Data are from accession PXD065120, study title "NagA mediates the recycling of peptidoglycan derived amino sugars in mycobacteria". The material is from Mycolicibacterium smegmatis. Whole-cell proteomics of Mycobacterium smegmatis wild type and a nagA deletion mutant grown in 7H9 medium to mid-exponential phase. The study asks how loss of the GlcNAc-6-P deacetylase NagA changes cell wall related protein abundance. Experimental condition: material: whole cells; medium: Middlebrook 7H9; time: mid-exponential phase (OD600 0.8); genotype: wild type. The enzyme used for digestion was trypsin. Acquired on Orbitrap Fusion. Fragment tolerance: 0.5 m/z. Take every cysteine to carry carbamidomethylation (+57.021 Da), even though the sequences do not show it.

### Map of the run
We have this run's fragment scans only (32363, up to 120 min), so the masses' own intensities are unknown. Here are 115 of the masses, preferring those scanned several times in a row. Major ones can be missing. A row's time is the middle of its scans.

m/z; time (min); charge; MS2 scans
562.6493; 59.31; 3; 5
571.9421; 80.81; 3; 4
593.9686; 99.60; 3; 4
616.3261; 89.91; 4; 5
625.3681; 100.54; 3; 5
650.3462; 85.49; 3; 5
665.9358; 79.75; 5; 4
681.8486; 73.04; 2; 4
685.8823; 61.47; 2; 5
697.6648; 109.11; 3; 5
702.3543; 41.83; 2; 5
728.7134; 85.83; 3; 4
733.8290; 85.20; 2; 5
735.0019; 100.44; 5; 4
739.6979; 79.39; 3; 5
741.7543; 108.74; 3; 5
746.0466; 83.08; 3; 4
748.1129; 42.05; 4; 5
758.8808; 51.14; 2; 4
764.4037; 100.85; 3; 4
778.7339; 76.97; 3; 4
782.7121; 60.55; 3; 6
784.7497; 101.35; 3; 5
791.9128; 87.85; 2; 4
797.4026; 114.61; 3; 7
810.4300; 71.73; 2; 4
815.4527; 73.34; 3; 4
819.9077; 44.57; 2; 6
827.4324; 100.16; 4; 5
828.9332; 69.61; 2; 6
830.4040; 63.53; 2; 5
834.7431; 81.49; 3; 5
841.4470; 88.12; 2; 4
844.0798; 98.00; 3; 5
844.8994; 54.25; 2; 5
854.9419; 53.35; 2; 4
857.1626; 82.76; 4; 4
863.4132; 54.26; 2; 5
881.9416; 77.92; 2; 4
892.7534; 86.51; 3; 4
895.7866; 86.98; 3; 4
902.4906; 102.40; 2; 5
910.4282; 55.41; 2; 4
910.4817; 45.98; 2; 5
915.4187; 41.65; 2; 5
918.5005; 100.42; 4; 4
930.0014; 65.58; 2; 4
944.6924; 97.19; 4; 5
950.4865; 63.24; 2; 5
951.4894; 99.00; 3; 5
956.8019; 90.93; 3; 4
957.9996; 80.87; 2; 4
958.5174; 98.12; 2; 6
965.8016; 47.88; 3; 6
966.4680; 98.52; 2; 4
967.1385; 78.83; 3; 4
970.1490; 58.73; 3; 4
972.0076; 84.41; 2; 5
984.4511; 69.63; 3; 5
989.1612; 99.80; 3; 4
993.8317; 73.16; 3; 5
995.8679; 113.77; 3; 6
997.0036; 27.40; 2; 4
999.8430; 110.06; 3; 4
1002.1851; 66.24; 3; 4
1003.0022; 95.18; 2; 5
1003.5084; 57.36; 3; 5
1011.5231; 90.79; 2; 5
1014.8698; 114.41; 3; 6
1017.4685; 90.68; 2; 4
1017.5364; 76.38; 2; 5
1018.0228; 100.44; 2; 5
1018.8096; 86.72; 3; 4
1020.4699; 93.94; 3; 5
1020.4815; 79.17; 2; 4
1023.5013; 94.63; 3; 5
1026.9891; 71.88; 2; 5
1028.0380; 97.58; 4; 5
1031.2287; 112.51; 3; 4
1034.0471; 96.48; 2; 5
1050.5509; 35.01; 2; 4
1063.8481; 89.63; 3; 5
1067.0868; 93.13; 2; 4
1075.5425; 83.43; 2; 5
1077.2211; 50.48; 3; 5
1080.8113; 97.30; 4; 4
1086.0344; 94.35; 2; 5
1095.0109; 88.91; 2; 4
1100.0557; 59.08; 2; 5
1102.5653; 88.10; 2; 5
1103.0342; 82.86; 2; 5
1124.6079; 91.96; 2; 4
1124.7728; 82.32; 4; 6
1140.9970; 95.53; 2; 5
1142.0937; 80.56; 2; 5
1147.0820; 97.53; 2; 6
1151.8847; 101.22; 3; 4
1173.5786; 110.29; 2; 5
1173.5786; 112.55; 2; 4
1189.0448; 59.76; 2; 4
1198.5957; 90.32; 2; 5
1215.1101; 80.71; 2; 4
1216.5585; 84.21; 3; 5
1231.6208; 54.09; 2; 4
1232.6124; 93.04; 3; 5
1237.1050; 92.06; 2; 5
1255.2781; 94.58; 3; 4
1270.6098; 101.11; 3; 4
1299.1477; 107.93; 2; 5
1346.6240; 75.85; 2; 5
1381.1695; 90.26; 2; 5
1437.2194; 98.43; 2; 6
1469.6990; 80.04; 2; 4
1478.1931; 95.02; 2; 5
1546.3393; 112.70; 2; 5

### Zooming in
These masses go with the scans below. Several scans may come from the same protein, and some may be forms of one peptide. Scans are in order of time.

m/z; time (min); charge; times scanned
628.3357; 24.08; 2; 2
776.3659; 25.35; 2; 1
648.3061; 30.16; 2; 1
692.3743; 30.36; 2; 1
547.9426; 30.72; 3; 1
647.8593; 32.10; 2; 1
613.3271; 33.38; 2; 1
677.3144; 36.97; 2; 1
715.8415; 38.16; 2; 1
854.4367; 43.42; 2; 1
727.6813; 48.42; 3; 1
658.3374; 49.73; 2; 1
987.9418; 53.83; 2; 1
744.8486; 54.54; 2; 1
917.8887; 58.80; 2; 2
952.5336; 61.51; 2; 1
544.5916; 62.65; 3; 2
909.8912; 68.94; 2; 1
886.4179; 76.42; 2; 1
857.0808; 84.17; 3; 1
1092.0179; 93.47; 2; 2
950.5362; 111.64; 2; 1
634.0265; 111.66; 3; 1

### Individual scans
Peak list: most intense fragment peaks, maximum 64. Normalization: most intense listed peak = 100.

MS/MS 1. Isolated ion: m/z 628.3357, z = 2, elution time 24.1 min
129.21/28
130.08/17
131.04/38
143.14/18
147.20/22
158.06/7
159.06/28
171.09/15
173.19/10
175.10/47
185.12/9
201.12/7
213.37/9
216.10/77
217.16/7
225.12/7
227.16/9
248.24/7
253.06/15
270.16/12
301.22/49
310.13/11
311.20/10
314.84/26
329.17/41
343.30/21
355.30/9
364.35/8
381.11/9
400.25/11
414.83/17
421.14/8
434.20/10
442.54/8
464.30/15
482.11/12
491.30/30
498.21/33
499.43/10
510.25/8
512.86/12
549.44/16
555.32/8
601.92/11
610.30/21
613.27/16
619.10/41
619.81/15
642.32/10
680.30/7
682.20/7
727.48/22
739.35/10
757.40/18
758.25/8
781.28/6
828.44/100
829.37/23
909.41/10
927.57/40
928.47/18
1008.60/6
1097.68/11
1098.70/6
Match: SAGLVTVHGDATK [firm, 99%]
Source protein: Transmembrane cation transporter (MSMEI_1903, I7FA13)
Fragment matches:
  129.21 y1-H2O
  131.04 a2
  147.20 y1
  159.06 b2
  216.10 b3
  248.24 y2
  301.22 a4 or y3-H2O
  314.84 y6^2+
  329.17 b4
  364.35 y7^2+
  400.25 a5
  414.83 y8^2+
  434.20 y4
  464.30 y9^2+
  491.30 y5
  549.44 y11^2+
  555.32 b12^2+
  610.30 y6-H2O or b7-H2O
  619.10 parent-H2O^2+
  727.48 y7
  828.44 y8
  829.37 y8 iso1
  927.57 y9
  928.47 y9 iso1
  1008.60 b11
  1097.68 y11
  1098.70 y11 iso1

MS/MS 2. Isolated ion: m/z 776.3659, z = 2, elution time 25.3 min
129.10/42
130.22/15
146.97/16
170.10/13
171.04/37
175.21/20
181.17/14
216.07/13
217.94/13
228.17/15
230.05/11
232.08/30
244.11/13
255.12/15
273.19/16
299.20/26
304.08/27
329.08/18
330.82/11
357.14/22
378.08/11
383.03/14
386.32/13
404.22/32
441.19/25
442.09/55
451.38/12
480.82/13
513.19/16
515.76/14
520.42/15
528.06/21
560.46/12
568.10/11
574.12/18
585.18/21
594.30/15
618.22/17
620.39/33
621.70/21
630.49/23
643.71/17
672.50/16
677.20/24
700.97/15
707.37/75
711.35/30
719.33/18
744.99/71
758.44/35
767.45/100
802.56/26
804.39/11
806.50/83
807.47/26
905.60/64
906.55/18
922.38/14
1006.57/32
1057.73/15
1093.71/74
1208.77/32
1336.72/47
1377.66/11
Match: QSGADSTVVSSETAGR [firm, 99%]
Source protein: Transmembrane cation transporter (MSMEI_1903, I7FA13)
Fragment matches:
  175.21 y1
  216.07 b2
  232.08 y2
  255.12 b3-H2O
  273.19 b3
  386.32 y4-H2O
  404.22 y4
  441.19 b5-H2O
  620.39 y6
  707.37 y7
  767.45 parent-H2O^2+
  806.50 y8
  807.47 y8 iso1
  905.60 y9
  906.55 y9 iso1
  1006.57 y10
  1093.71 y11
  1208.77 y12
  1336.72 y14
  1377.66 b15

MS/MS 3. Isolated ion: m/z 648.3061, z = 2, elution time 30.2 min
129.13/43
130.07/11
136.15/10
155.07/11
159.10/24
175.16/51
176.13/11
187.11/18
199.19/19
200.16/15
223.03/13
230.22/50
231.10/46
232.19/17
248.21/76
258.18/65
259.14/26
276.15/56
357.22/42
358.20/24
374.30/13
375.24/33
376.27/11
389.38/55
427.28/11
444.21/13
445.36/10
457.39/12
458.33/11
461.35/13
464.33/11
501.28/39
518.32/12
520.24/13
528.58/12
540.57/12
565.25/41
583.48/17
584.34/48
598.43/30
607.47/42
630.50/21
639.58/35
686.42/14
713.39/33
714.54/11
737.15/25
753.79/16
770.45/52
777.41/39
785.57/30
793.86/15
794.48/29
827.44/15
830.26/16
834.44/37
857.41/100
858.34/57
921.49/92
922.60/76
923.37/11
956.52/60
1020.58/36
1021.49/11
Match: QFVSGPDTAM(ox)AR [firm, 99%]
Source protein: Peptidase M20 domain-containing protein 2 (MSMEG_1679, A0QT17)
Fragment matches:
  175.16 y1
  248.21 a2
  258.18 b2-H2O
  276.15 b2
  357.22 b3-H2O
  375.24 b3
  376.27 b3 iso1
  389.38 y7^2+
  444.21 b4-H2O
  461.35 y9^2+
  464.33 y4
  501.28 b5-H2O
  565.25 y5
  584.34 y11^2+
  639.58 parent-H2O^2+
  713.39 b7-H2O
  714.54 b7-H2O iso1
  777.41 y7
  834.44 y8
  921.49 y9
  1020.58 y10
  1021.49 y10 iso1

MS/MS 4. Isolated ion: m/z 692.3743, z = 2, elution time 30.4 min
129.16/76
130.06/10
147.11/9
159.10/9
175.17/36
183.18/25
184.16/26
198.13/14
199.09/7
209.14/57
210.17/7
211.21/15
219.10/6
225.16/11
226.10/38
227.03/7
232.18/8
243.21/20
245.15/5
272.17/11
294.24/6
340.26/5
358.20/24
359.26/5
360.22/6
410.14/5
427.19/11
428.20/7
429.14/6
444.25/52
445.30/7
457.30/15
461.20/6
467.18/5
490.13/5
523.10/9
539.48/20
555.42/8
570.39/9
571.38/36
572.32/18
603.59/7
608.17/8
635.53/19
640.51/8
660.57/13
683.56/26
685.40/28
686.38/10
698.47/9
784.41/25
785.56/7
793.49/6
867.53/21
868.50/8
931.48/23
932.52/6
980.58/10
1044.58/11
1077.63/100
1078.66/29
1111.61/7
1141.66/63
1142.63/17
Match: NKPLM(ox)VLQPGDR [firm, 99%]
Source protein: ATP-dependent DNA helicase (pcrA, A0R3N3)
Fragment matches:
  175.17 y1
  225.16 b2-H2O
  226.10 b2-NH3
  243.21 b2
  272.17 y2-H2O
  340.26 b3
  427.19 y4-NH3
  444.25 y4
  445.30 y4 iso1
  457.30 y8-H2O^2+
  523.10 y9^2+
  571.38 y10^2+
  635.53 y11^2+
  683.56 parent-H2O^2+
  685.40 y6
  686.38 y6 iso1
  784.41 y7
  785.56 y7 iso1
  931.48 y8
  932.52 y8 iso1
  1044.58 y9
  1077.63 b10-NH3
  1078.66 b10-NH3 iso1
  1141.66 y10
  1142.63 y10 iso1

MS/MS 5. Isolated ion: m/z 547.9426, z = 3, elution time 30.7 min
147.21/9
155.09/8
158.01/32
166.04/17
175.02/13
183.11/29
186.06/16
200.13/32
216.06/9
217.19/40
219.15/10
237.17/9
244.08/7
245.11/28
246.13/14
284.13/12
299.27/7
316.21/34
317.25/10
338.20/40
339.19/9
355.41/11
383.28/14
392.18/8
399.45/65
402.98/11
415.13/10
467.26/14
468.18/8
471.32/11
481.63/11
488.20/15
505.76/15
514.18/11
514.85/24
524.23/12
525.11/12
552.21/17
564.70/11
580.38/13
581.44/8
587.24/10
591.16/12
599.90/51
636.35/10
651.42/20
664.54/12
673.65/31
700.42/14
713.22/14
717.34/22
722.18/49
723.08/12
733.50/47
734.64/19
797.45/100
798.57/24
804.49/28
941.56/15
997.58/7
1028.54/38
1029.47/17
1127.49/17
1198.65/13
Match: AQPFAVSHSHIEYR [firm, 99%]
Source protein: Peptidase M20 domain-containing protein 2 (MSMEG_1679, A0QT17)
Fragment matches:
  175.02 y1
  183.11 b2-NH3
  200.13 b2
  338.20 y2
  467.26 y3
  471.32 y7^2+
  481.63 y12^3+
  505.76 y8-H2O^2+
  514.85 y8^2+
  564.70 y9^2+
  580.38 y4
  599.90 y10^2+
  664.54 y11-H2O^2+
  673.65 y11^2+
  717.34 y5
  722.18 y12^2+
  804.49 y6
  941.56 y7
  1028.54 y8
  1029.47 y8 iso1
  1127.49 y9
  1198.65 y10

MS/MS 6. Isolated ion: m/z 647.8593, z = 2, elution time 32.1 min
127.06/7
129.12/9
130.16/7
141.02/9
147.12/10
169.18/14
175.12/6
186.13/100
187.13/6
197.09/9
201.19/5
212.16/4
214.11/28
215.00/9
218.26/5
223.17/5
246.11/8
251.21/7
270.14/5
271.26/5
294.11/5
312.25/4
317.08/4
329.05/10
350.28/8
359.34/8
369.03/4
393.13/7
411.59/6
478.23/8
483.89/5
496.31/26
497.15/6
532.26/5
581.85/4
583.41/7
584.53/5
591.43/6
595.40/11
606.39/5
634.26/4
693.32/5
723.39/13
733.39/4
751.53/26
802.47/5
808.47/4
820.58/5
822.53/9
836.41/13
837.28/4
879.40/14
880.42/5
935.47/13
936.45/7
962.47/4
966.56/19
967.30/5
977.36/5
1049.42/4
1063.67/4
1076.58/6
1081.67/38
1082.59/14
Match: NVDSGAGVVHIVK [firm, 99%]
Source protein: phosphoenolpyruvate--glycerone phosphotransferase (MSMEI_2075, I7G5S2)
Fragment matches:
  129.12 y1-H2O
  147.12 y1
  186.13 a2
  197.09 b2-NH3
  214.11 b2
  246.11 y2
  312.25 b3-NH3
  329.05 b3
  359.34 y3
  478.23 y4-H2O
  483.89 y10^2+
  496.31 y4
  497.15 y4 iso1
  595.40 y5
  751.53 y7
  822.53 y8
  879.40 y9
  880.42 y9 iso1
  936.45 b10
  966.56 y10
  1049.42 b11
  1063.67 y11-H2O
  1081.67 y11
  1082.59 y11 iso1

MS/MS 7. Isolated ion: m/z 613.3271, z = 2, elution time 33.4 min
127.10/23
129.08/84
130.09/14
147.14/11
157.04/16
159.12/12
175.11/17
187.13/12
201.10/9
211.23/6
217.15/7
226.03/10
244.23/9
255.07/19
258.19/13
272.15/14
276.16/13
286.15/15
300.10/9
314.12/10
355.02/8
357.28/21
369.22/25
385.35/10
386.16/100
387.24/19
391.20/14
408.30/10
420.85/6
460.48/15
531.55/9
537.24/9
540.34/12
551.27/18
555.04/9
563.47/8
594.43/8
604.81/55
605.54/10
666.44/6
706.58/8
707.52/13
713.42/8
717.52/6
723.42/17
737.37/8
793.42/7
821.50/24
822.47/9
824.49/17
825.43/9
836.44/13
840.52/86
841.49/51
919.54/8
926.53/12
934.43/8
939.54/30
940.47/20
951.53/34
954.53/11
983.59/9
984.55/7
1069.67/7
Match: RNDPMVQIPR [firm, 99%]
Source protein: Diacylglycerol acyltransferase/mycolyltransferase Ag85B (fbpB, A0QU51)
Fragment matches:
  129.08 a1
  157.04 y1-H2O
  175.11 y1
  272.15 y2
  357.28 b6^2+
  369.22 b3-NH3
  385.35 y3
  386.16 b3
  387.24 b3 iso1
  420.85 y7^2+
  604.81 parent-H2O^2+
  713.42 b6
  840.52 y7
  926.53 a8
  954.53 b8
  1069.67 y9

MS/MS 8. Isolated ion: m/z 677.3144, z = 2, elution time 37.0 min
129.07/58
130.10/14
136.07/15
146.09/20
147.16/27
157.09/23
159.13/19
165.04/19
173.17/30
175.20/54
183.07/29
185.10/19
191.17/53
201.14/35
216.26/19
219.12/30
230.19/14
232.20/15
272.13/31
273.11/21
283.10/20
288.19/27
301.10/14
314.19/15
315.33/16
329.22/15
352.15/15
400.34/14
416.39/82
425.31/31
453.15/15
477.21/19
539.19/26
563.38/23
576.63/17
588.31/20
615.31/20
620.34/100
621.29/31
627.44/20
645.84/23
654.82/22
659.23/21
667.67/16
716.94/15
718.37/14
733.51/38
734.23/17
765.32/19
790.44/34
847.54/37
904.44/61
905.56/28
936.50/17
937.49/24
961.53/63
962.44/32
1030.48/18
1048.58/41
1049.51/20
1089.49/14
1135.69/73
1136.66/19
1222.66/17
Match: MSSSGGGGIGFGSPR [firm, 99%]
Source protein: ATP-dependent DNA helicase (pcrA, A0R3N3)
Fragment matches:
  157.09 y1-H2O
  175.20 y1
  191.17 a2
  201.14 b2-H2O
  219.12 b2
  272.13 y2
  288.19 b3-H2O
  416.39 y4
  563.38 y5
  620.34 y6
  733.51 y7
  734.23 b9
  790.44 y8
  847.54 y9
  904.44 y10
  905.56 y10 iso1
  961.53 y11
  962.44 y11 iso1
  1048.58 y12
  1049.51 y12 iso1
  1135.69 y13
  1136.66 y13 iso1
  1222.66 y14

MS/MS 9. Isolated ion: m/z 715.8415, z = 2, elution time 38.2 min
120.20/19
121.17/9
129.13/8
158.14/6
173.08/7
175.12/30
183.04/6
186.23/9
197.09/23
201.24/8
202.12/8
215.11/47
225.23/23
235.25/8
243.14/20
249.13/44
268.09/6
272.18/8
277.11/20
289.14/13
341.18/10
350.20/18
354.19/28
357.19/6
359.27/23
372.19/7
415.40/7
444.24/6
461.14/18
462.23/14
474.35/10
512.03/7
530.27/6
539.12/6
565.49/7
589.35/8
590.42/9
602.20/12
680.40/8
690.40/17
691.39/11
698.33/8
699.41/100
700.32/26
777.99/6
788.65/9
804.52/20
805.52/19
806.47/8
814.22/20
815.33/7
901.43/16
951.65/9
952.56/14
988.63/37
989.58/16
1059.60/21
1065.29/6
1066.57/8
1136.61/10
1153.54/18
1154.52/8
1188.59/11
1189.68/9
Match: ELEASSDPQDLAR [firm, 99%]
Source protein: ATP-dependent DNA helicase (pcrA, A0R3N3)
Fragment matches:
  158.14 y1-NH3
  175.12 y1
  215.11 a2
  225.23 b2-H2O
  243.14 b2
  341.18 y3-H2O or y6-H2O^2+
  350.20 y6^2+
  354.19 b3-H2O
  359.27 y3
  372.19 b3
  474.35 y4
  530.27 b5
  589.35 a6
  602.20 y5
  699.41 y6
  700.32 y6 iso1
  901.43 y8
  988.63 y9
  989.58 y9 iso1
  1059.60 y10
  1188.59 y11
  1189.68 y11 iso1

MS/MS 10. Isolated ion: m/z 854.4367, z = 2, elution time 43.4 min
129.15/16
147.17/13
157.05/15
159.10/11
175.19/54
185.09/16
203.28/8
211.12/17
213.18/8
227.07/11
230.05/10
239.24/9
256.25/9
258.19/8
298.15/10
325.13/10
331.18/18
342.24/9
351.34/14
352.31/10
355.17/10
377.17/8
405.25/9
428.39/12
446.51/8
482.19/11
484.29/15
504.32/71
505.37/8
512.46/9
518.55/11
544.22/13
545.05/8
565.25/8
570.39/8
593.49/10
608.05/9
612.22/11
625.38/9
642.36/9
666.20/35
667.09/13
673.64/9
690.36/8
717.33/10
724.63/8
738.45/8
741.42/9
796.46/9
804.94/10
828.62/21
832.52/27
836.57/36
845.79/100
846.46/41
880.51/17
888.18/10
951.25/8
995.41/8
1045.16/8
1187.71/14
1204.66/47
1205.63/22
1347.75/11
Match: RVASTLAEGGFDVTER [good, 90%]
Source protein: Peptidase M20 domain-containing protein 2 (MSMEG_1679, A0QT17)
Fragment matches:
  129.15 a1
  175.19 y1
  239.24 b2-NH3
  256.25 b2
  405.25 y3
  504.32 y4
  505.37 y4 iso1
  828.62 b8
  845.79 parent-H2O^2+
  880.51 y8
  1187.71 b12-NH3
  1204.66 b12
  1205.63 b12 iso1

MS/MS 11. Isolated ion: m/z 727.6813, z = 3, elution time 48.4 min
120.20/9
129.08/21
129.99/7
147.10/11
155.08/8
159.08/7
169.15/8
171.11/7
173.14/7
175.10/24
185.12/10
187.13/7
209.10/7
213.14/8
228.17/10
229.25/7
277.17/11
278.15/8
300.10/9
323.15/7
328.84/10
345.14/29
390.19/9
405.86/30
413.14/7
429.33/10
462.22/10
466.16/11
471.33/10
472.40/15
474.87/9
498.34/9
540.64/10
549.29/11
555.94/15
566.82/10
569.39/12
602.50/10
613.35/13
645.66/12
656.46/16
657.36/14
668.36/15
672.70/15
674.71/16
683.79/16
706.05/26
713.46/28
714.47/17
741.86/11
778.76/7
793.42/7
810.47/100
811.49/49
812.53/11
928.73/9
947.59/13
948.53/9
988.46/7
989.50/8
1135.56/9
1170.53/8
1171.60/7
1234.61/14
Match: GGFDGQHFAAM(ox)VHPGPVDVAR [firm, 99%]
Source protein: Peptidase M20 domain-containing protein 2 (MSMEG_1679, A0QT17)
Fragment matches:
  120.20 F immonium
  173.14 y3^2+
  175.10 y1
  228.17 y2-H2O
  328.84 y6^2+
  345.14 y3
  405.86 y8^2+
  602.50 y17^3+
  656.46 y6
  668.36 y13^2+
  713.46 y7
  741.86 y14^2+
  793.42 y8-NH3
  810.47 y8
  811.49 y8 iso1
  947.59 y9
  948.53 y9 iso1
  988.46 b10
  1135.56 b11
  1234.61 b12

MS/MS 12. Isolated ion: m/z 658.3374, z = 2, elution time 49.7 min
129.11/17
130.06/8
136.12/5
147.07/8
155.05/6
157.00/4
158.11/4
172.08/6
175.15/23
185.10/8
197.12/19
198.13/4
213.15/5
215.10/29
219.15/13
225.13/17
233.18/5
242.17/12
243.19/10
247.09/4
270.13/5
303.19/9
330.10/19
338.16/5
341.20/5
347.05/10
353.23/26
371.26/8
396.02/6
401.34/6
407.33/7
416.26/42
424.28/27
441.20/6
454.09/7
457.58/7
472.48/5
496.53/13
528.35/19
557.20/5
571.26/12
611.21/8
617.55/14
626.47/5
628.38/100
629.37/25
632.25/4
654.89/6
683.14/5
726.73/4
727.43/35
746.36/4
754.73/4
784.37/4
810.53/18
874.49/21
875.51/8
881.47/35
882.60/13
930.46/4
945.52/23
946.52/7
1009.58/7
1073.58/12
Match: ELQAM(ox)VPDLQR [firm, 99%]
Source protein: Diacylglycerol acyltransferase/mycolyltransferase Ag85B (fbpB, A0QU51)
Fragment matches:
  175.15 y1
  215.10 a2
  225.13 b2-H2O
  243.19 b2
  303.19 y2
  353.23 b3-H2O
  371.26 b3
  416.26 y3
  424.28 b4-H2O
  528.35 y9-H2O^2+
  571.26 b5-H2O
  628.38 y5
  629.37 y5 iso1
  727.43 y6
  874.49 y7
  875.51 y7 iso1
  945.52 y8
  946.52 y8 iso1
  1073.58 y9

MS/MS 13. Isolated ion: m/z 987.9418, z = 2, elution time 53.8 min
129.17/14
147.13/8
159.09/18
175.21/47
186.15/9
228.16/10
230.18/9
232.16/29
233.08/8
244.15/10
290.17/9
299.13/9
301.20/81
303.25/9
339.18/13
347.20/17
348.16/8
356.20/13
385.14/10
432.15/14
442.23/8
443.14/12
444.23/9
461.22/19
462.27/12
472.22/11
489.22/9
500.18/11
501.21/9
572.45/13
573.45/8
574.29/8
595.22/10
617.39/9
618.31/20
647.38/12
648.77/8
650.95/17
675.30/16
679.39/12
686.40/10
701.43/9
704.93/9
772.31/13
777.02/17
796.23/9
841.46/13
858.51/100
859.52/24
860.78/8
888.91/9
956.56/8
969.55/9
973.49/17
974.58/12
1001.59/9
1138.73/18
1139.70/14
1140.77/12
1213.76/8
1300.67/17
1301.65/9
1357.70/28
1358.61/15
Match: ANDMWGPTEDPNSAWKR [firm, 99%]
Source protein: Diacylglycerol acyltransferase/mycolyltransferase Ag85B (fbpB, A0QU51)
Fragment matches:
  159.09 W immonium
  175.21 y1
  186.15 b2
  301.20 b3
  303.25 y2
  432.15 b4
  489.22 y3
  618.31 b5
  647.38 y5
  650.95 y11^2+
  675.30 b6
  679.39 y12^2+
  772.31 b7
  841.46 y7-NH3
  858.51 y7
  859.52 y7 iso1
  973.49 y8
  974.58 y8 iso1
  1300.67 y11
  1301.65 y11 iso1
  1357.70 y12
  1358.61 y12 iso1

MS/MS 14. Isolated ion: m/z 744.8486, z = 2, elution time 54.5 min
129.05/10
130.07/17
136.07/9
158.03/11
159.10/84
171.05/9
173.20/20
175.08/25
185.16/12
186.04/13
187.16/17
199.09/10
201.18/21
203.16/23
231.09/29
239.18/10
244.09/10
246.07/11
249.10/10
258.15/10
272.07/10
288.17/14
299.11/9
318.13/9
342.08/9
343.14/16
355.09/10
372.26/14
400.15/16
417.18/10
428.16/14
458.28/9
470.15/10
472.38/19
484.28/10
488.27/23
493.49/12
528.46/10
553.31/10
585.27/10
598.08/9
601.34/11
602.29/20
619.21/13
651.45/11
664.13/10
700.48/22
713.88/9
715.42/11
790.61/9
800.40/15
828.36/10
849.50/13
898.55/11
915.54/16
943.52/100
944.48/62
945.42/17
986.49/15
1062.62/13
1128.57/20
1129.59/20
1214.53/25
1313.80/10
Match: SSWGQPMLNPESR [firm, 99%]
Source protein: ATP-dependent DNA helicase (pcrA, A0R3N3)
Fragment matches:
  158.03 y1-NH3 or b2-NH3
  159.10 W immonium
  175.08 b2 or y1
  343.14 b3-H2O
  400.15 b4-H2O
  472.38 y8^2+
  488.27 y4
  585.27 y5-NH3
  602.29 y5
  715.42 y6
  943.52 y8
  944.48 y8 iso1
  1128.57 y10

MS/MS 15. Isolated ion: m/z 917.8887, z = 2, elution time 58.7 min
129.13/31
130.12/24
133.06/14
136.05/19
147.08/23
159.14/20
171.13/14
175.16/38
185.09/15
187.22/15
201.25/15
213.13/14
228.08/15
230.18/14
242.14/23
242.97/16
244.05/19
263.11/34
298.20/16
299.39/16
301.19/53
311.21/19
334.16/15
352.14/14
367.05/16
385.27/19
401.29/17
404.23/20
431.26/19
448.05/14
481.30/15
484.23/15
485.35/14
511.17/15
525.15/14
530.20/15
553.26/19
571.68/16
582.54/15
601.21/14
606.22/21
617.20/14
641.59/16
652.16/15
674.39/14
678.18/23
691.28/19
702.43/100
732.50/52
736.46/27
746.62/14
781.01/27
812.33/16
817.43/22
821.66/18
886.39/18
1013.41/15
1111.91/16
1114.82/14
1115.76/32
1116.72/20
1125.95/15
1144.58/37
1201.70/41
Match: ANDM(ox)WGPTEDPNSAWK [firm, 99%]
Source protein: Diacylglycerol acyltransferase/mycolyltransferase Ag85B (fbpB, A0QU51)
Fragment matches:
  129.13 y1-H2O
  147.08 y1
  159.14 W immonium
  301.19 b3
  404.23 y3
  431.26 b4-NH3
  606.22 a5
  617.20 b5-NH3
  691.28 b6
  702.43 y6
  817.43 y7
  1144.58 y10
  1201.70 y11

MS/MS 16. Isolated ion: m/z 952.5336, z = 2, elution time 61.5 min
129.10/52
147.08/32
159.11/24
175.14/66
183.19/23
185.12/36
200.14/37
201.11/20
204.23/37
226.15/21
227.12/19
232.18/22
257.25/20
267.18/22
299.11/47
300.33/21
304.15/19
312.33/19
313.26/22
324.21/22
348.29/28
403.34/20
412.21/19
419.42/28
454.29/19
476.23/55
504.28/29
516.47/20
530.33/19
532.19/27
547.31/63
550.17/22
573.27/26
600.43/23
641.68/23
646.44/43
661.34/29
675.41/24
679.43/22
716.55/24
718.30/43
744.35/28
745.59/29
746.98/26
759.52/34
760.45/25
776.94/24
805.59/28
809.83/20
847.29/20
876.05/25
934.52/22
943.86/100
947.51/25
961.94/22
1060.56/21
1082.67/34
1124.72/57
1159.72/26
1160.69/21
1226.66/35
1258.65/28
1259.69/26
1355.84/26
Match: QAVLHEGSPLLIVAGAGSGK [firm, 99%]
Source protein: ATP-dependent DNA helicase (pcrA, A0R3N3)
Fragment matches:
  129.10 y1-H2O
  147.08 y1
  183.19 b2-NH3
  200.14 b2
  204.23 y2
  299.11 b3
  348.29 y4
  412.21 b4
  419.42 y5
  476.23 y6
  530.33 y7-NH3
  532.19 b5-NH3
  547.31 y7
  646.44 y8
  661.34 b6-NH3
  679.43 b13^2+
  718.30 b7-NH3
  746.98 y16^2+
  759.52 y9
  805.59 b8-NH3
  943.86 parent-H2O^2+
  1082.67 y12
  1226.66 y14
  1258.65 b12
  1259.69 b12 iso1
  1355.84 y15

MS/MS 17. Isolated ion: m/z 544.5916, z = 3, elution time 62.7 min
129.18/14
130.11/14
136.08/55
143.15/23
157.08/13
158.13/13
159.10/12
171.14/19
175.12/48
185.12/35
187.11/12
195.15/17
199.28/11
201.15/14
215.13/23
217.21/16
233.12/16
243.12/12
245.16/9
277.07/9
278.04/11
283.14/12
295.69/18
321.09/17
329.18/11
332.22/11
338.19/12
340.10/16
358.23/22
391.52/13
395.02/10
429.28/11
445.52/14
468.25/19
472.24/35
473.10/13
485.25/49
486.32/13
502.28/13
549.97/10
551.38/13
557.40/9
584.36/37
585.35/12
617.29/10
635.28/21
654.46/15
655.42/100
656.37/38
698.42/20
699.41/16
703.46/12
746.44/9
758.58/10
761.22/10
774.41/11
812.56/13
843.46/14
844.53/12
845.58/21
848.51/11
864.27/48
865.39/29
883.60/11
Match: HGYNYNDIAVFYR [firm, 99%]
Source protein: ATP-dependent DNA helicase (pcrA, A0R3N3)
Fragment matches:
  136.08 Y immonium
  175.12 y1
  195.15 b2
  338.19 y2
  358.23 b3
  468.25 y3-NH3
  472.24 b4
  473.10 b4 iso1
  485.25 y3
  486.32 y3 iso1
  584.36 y4
  585.35 y4 iso1
  617.29 b5-H2O
  635.28 b5
  655.42 y5
  656.37 y5 iso1
  864.27 b7
  865.39 b7 iso1
  883.60 y7

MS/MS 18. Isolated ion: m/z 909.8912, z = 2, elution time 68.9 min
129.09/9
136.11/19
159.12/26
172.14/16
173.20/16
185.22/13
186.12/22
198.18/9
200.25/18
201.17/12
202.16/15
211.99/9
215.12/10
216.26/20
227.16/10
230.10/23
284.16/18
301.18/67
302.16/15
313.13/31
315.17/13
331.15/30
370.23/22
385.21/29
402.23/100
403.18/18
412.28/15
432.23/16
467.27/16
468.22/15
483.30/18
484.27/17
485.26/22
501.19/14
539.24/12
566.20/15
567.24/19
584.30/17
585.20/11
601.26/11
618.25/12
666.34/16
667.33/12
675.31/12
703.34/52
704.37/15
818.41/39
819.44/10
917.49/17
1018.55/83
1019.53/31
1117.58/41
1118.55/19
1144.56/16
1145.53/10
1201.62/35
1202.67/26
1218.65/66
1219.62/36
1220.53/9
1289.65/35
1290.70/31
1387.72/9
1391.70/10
Relative to scan 15, the neutral mass is about 15.99 Da lighter. Recurring here: scan 15's b3, y10 and y11. Moved by the same mass: that scan's b6 to 675.31.
Match: ANDMWGPTEDPNSAWK [good, 90%]
Source protein: Diacylglycerol acyltransferase/mycolyltransferase Ag85B (fbpB, A0QU51)
Fragment matches:
  129.09 y1-H2O
  159.12 W immonium
  186.12 b2
  284.16 b3-NH3
  301.18 b3
  315.17 y2-H2O
  432.23 b4
  601.26 b5-NH3
  618.25 b5
  675.31 b6
  1117.58 b10
  1118.55 b10 iso1
  1144.56 y10
  1145.53 y10 iso1
  1201.62 y11
  1202.67 y11 iso1
  1387.72 y12

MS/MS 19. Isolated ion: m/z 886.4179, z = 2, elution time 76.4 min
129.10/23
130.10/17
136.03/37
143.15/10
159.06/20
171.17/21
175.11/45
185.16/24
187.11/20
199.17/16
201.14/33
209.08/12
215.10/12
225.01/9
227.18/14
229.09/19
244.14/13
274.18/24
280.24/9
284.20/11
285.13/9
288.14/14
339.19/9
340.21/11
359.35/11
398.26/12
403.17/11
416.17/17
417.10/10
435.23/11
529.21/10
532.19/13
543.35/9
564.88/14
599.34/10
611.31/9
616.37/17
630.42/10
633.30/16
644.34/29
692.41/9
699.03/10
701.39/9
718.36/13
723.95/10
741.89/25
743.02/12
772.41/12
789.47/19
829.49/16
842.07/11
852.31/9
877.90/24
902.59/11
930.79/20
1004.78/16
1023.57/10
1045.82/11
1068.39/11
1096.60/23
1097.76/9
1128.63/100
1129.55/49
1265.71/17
Match: DLYDHPEIAWEEVR [firm, 99%]
Source protein: Peptidase M20 domain-containing protein 2 (MSMEG_1679, A0QT17)
Fragment matches:
  136.03 Y immonium
  159.06 W immonium
  175.11 y1
  201.14 a2
  229.09 b2
  274.18 y2
  403.17 y3
  532.19 y4
  564.88 y9^2+
  616.37 a5
  644.34 b5
  701.39 y5-NH3
  718.36 y5
  772.41 y6-NH3 or y12^2+
  789.47 y6
  852.31 b7-H2O
  902.59 y7
  1128.63 y9
  1129.55 y9 iso1
  1265.71 y10

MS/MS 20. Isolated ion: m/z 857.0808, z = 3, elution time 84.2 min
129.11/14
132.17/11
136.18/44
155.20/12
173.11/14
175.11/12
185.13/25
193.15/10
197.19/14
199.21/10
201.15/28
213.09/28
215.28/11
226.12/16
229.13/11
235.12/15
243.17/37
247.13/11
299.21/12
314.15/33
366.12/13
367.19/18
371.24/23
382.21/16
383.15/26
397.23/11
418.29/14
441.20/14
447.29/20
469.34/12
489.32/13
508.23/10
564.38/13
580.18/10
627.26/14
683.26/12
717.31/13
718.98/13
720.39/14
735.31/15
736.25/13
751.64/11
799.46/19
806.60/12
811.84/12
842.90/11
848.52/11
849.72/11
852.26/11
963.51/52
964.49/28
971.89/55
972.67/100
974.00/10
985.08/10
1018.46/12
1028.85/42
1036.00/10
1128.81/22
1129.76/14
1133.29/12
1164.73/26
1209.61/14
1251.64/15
Match: NQASLLPGLNSNFSIYDSDDSRR [good, 90%]
Source protein: ATP-dependent DNA helicase (pcrA, A0R3N3)
Fragment matches:
  136.18 Y immonium
  175.11 y1
  226.12 b2-NH3
  243.17 b2
  314.15 b3
  383.15 b4-H2O
  418.29 y3
  627.26 b6
  717.31 y6-H2O
  735.31 y6
  971.89 y17^2+
  1028.85 y18^2+
  1128.81 y20^2+
  1209.61 b12

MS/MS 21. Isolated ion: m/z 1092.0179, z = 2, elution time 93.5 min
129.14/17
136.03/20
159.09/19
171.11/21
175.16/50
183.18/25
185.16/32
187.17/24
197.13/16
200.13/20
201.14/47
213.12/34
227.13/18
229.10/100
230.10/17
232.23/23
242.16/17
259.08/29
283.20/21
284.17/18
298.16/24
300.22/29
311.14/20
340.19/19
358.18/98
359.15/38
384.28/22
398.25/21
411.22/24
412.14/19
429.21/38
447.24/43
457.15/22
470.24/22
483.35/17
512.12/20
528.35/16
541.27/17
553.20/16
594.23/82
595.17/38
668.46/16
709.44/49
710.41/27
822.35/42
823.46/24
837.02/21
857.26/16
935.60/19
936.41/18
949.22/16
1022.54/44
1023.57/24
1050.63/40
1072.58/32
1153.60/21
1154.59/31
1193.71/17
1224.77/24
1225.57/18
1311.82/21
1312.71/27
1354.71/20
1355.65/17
Match: VEEVAGTGESAMSLIDFGSAGR [firm, 99%]
Source protein: ATP-dependent DNA helicase (pcrA, A0R3N3)
Fragment matches:
  175.16 y1
  201.14 a2
  229.10 b2
  232.23 y2
  340.19 b3-H2O
  358.18 b3
  429.21 a4 or y5-H2O
  447.24 y5
  457.15 b4
  528.35 b5
  594.23 y6
  595.17 y6 iso1
  668.46 b7-H2O
  709.44 y7
  710.41 y7 iso1
  822.35 y8
  823.46 y8 iso1
  935.60 y9
  1022.54 y10
  1023.57 y10 iso1
  1153.60 y11

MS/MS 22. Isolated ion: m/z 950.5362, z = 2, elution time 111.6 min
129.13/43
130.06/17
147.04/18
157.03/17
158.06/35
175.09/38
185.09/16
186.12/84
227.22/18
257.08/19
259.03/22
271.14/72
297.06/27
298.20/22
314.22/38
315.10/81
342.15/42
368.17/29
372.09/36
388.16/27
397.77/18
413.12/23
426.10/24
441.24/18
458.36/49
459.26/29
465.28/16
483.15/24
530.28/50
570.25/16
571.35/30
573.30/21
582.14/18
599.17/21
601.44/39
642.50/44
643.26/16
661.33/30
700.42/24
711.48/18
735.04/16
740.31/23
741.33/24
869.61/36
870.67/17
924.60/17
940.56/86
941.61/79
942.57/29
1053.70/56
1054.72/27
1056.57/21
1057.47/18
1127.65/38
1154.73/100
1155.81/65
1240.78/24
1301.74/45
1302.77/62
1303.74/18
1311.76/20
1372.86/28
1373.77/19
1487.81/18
Match: GVNAADAFTIAQVAIGLLR [firm, 99%]
Source protein: Peptidase M20 domain-containing protein 2 (MSMEG_1679, A0QT17)
Fragment matches:
  129.13 a2
  157.03 b2
  158.06 y1-NH3
  175.09 y1
  271.14 b3
  314.22 a4
  342.15 b4
  413.12 b5
  441.24 y4-NH3
  458.36 y4
  571.35 y5
  582.14 b7-NH3
  599.17 b7
  642.50 y6
  869.61 y8
  870.67 y8 iso1
  940.56 y9
  1053.70 y10
  1054.72 y10 iso1
  1154.73 y11
  1155.81 y11 iso1
  1301.74 y12
  1311.76 b14-H2O
  1372.86 y13
  1373.77 y13 iso1
  1487.81 y14

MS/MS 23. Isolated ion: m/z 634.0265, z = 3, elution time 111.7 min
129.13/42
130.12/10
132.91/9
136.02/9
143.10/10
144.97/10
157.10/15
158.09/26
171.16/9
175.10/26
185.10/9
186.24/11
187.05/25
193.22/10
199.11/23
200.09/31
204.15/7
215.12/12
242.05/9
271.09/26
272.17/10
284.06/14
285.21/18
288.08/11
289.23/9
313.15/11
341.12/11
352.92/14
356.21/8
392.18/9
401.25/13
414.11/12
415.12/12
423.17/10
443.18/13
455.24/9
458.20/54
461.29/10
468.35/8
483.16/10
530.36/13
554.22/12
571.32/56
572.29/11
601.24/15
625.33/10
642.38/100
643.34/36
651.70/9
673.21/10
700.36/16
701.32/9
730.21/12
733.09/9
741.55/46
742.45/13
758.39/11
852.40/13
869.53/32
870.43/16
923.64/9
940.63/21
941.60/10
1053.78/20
Same neutral mass as scan 22, at another charge and at about the same time. The peaks in common include that scan's b3, y1, y4, y5, y6, y8, y9 and y10.
Match: GVNAADAFTIAQVAIGLLR [firm, 99%]
Source protein: Peptidase M20 domain-containing protein 2 (MSMEG_1679, A0QT17)
Fragment matches:
  129.13 a2
  157.10 b2
  158.09 y1-NH3
  175.10 y1
  271.09 b3
  288.08 y2
  401.25 y3
  458.20 y4
  571.32 y5
  572.29 y5 iso1
  642.38 y6
  643.34 y6 iso1
  651.70 y12^2+
  741.55 y7
  742.45 y7 iso1
  869.53 y8
  870.43 y8 iso1
  940.63 y9
  941.60 y9 iso1
  1053.78 y10

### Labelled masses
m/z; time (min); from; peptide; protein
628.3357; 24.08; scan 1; SAGLVTVHGDATK; Transmembrane cation transporter (I7FA13)
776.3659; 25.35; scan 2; QSGADSTVVSSETAGR; Transmembrane cation transporter (I7FA13)
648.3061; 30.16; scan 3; QFVSGPDTAM(ox)AR; Peptidase M20 domain-containing protein 2 (A0QT17)
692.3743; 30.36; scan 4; NKPLM(ox)VLQPGDR; pcrA
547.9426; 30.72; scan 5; AQPFAVSHSHIEYR; Peptidase M20 domain-containing protein 2 (A0QT17)
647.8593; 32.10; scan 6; NVDSGAGVVHIVK; phosphoenolpyruvate--glycerone phosphotransferase (I7G5S2)
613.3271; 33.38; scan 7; RNDPMVQIPR; fbpB
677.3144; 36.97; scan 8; MSSSGGGGIGFGSPR; pcrA
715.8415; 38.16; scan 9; ELEASSDPQDLAR; pcrA
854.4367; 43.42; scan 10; RVASTLAEGGFDVTER; Peptidase M20 domain-containing protein 2 (A0QT17)
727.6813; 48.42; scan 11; GGFDGQHFAAM(ox)VHPGPVDVAR; Peptidase M20 domain-containing protein 2 (A0QT17)
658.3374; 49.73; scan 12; ELQAM(ox)VPDLQR; fbpB
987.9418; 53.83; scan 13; ANDMWGPTEDPNSAWKR; fbpB
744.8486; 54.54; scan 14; SSWGQPMLNPESR; pcrA
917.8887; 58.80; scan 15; ANDM(ox)WGPTEDPNSAWK; fbpB
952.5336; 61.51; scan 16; QAVLHEGSPLLIVAGAGSGK; pcrA
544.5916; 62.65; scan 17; HGYNYNDIAVFYR; pcrA
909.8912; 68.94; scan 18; ANDMWGPTEDPNSAWK; fbpB
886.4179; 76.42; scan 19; DLYDHPEIAWEEVR; Peptidase M20 domain-containing protein 2 (A0QT17)
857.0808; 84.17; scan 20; NQASLLPGLNSNFSIYDSDDSRR; pcrA
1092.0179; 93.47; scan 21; VEEVAGTGESAMSLIDFGSAGR; pcrA
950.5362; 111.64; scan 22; GVNAADAFTIAQVAIGLLR; Peptidase M20 domain-containing protein 2 (A0QT17)
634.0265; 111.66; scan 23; GVNAADAFTIAQVAIGLLR; Peptidase M20 domain-containing protein 2 (A0QT17)

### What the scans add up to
- Scans 1 and 2: 2 peptides of Transmembrane cation transporter (MSMEI_1903, I7FA13). These scans cover residues 197-209 and 265-280 of its 364 residues.
- Scans 3, 5, 10, 11, 19, 22 and 23: 6 peptides of Peptidase M20 domain-containing protein 2 (MSMEG_1679, A0QT17). These scans cover residues 25-38, 42-57, 140-174, 187-205 and 300-311 of its 385 residues.
- Scans 4, 8, 9, 14, 16, 17, 20 and 21: 8 peptides of ATP-dependent DNA helicase (pcrA, A0R3N3). These scans cover residues 26-45, 110-132, 368-380, 519-531, 662-674, 702-716, 727-738 and 749-770 of its 783 residues.
- Scans 7, 12, 13, 15 and 18: 4 peptides of Diacylglycerol acyltransferase/mycolyltransferase Ag85B (fbpB, A0QU51). These scans cover residues 216-241 and 312-322 of its 325 residues.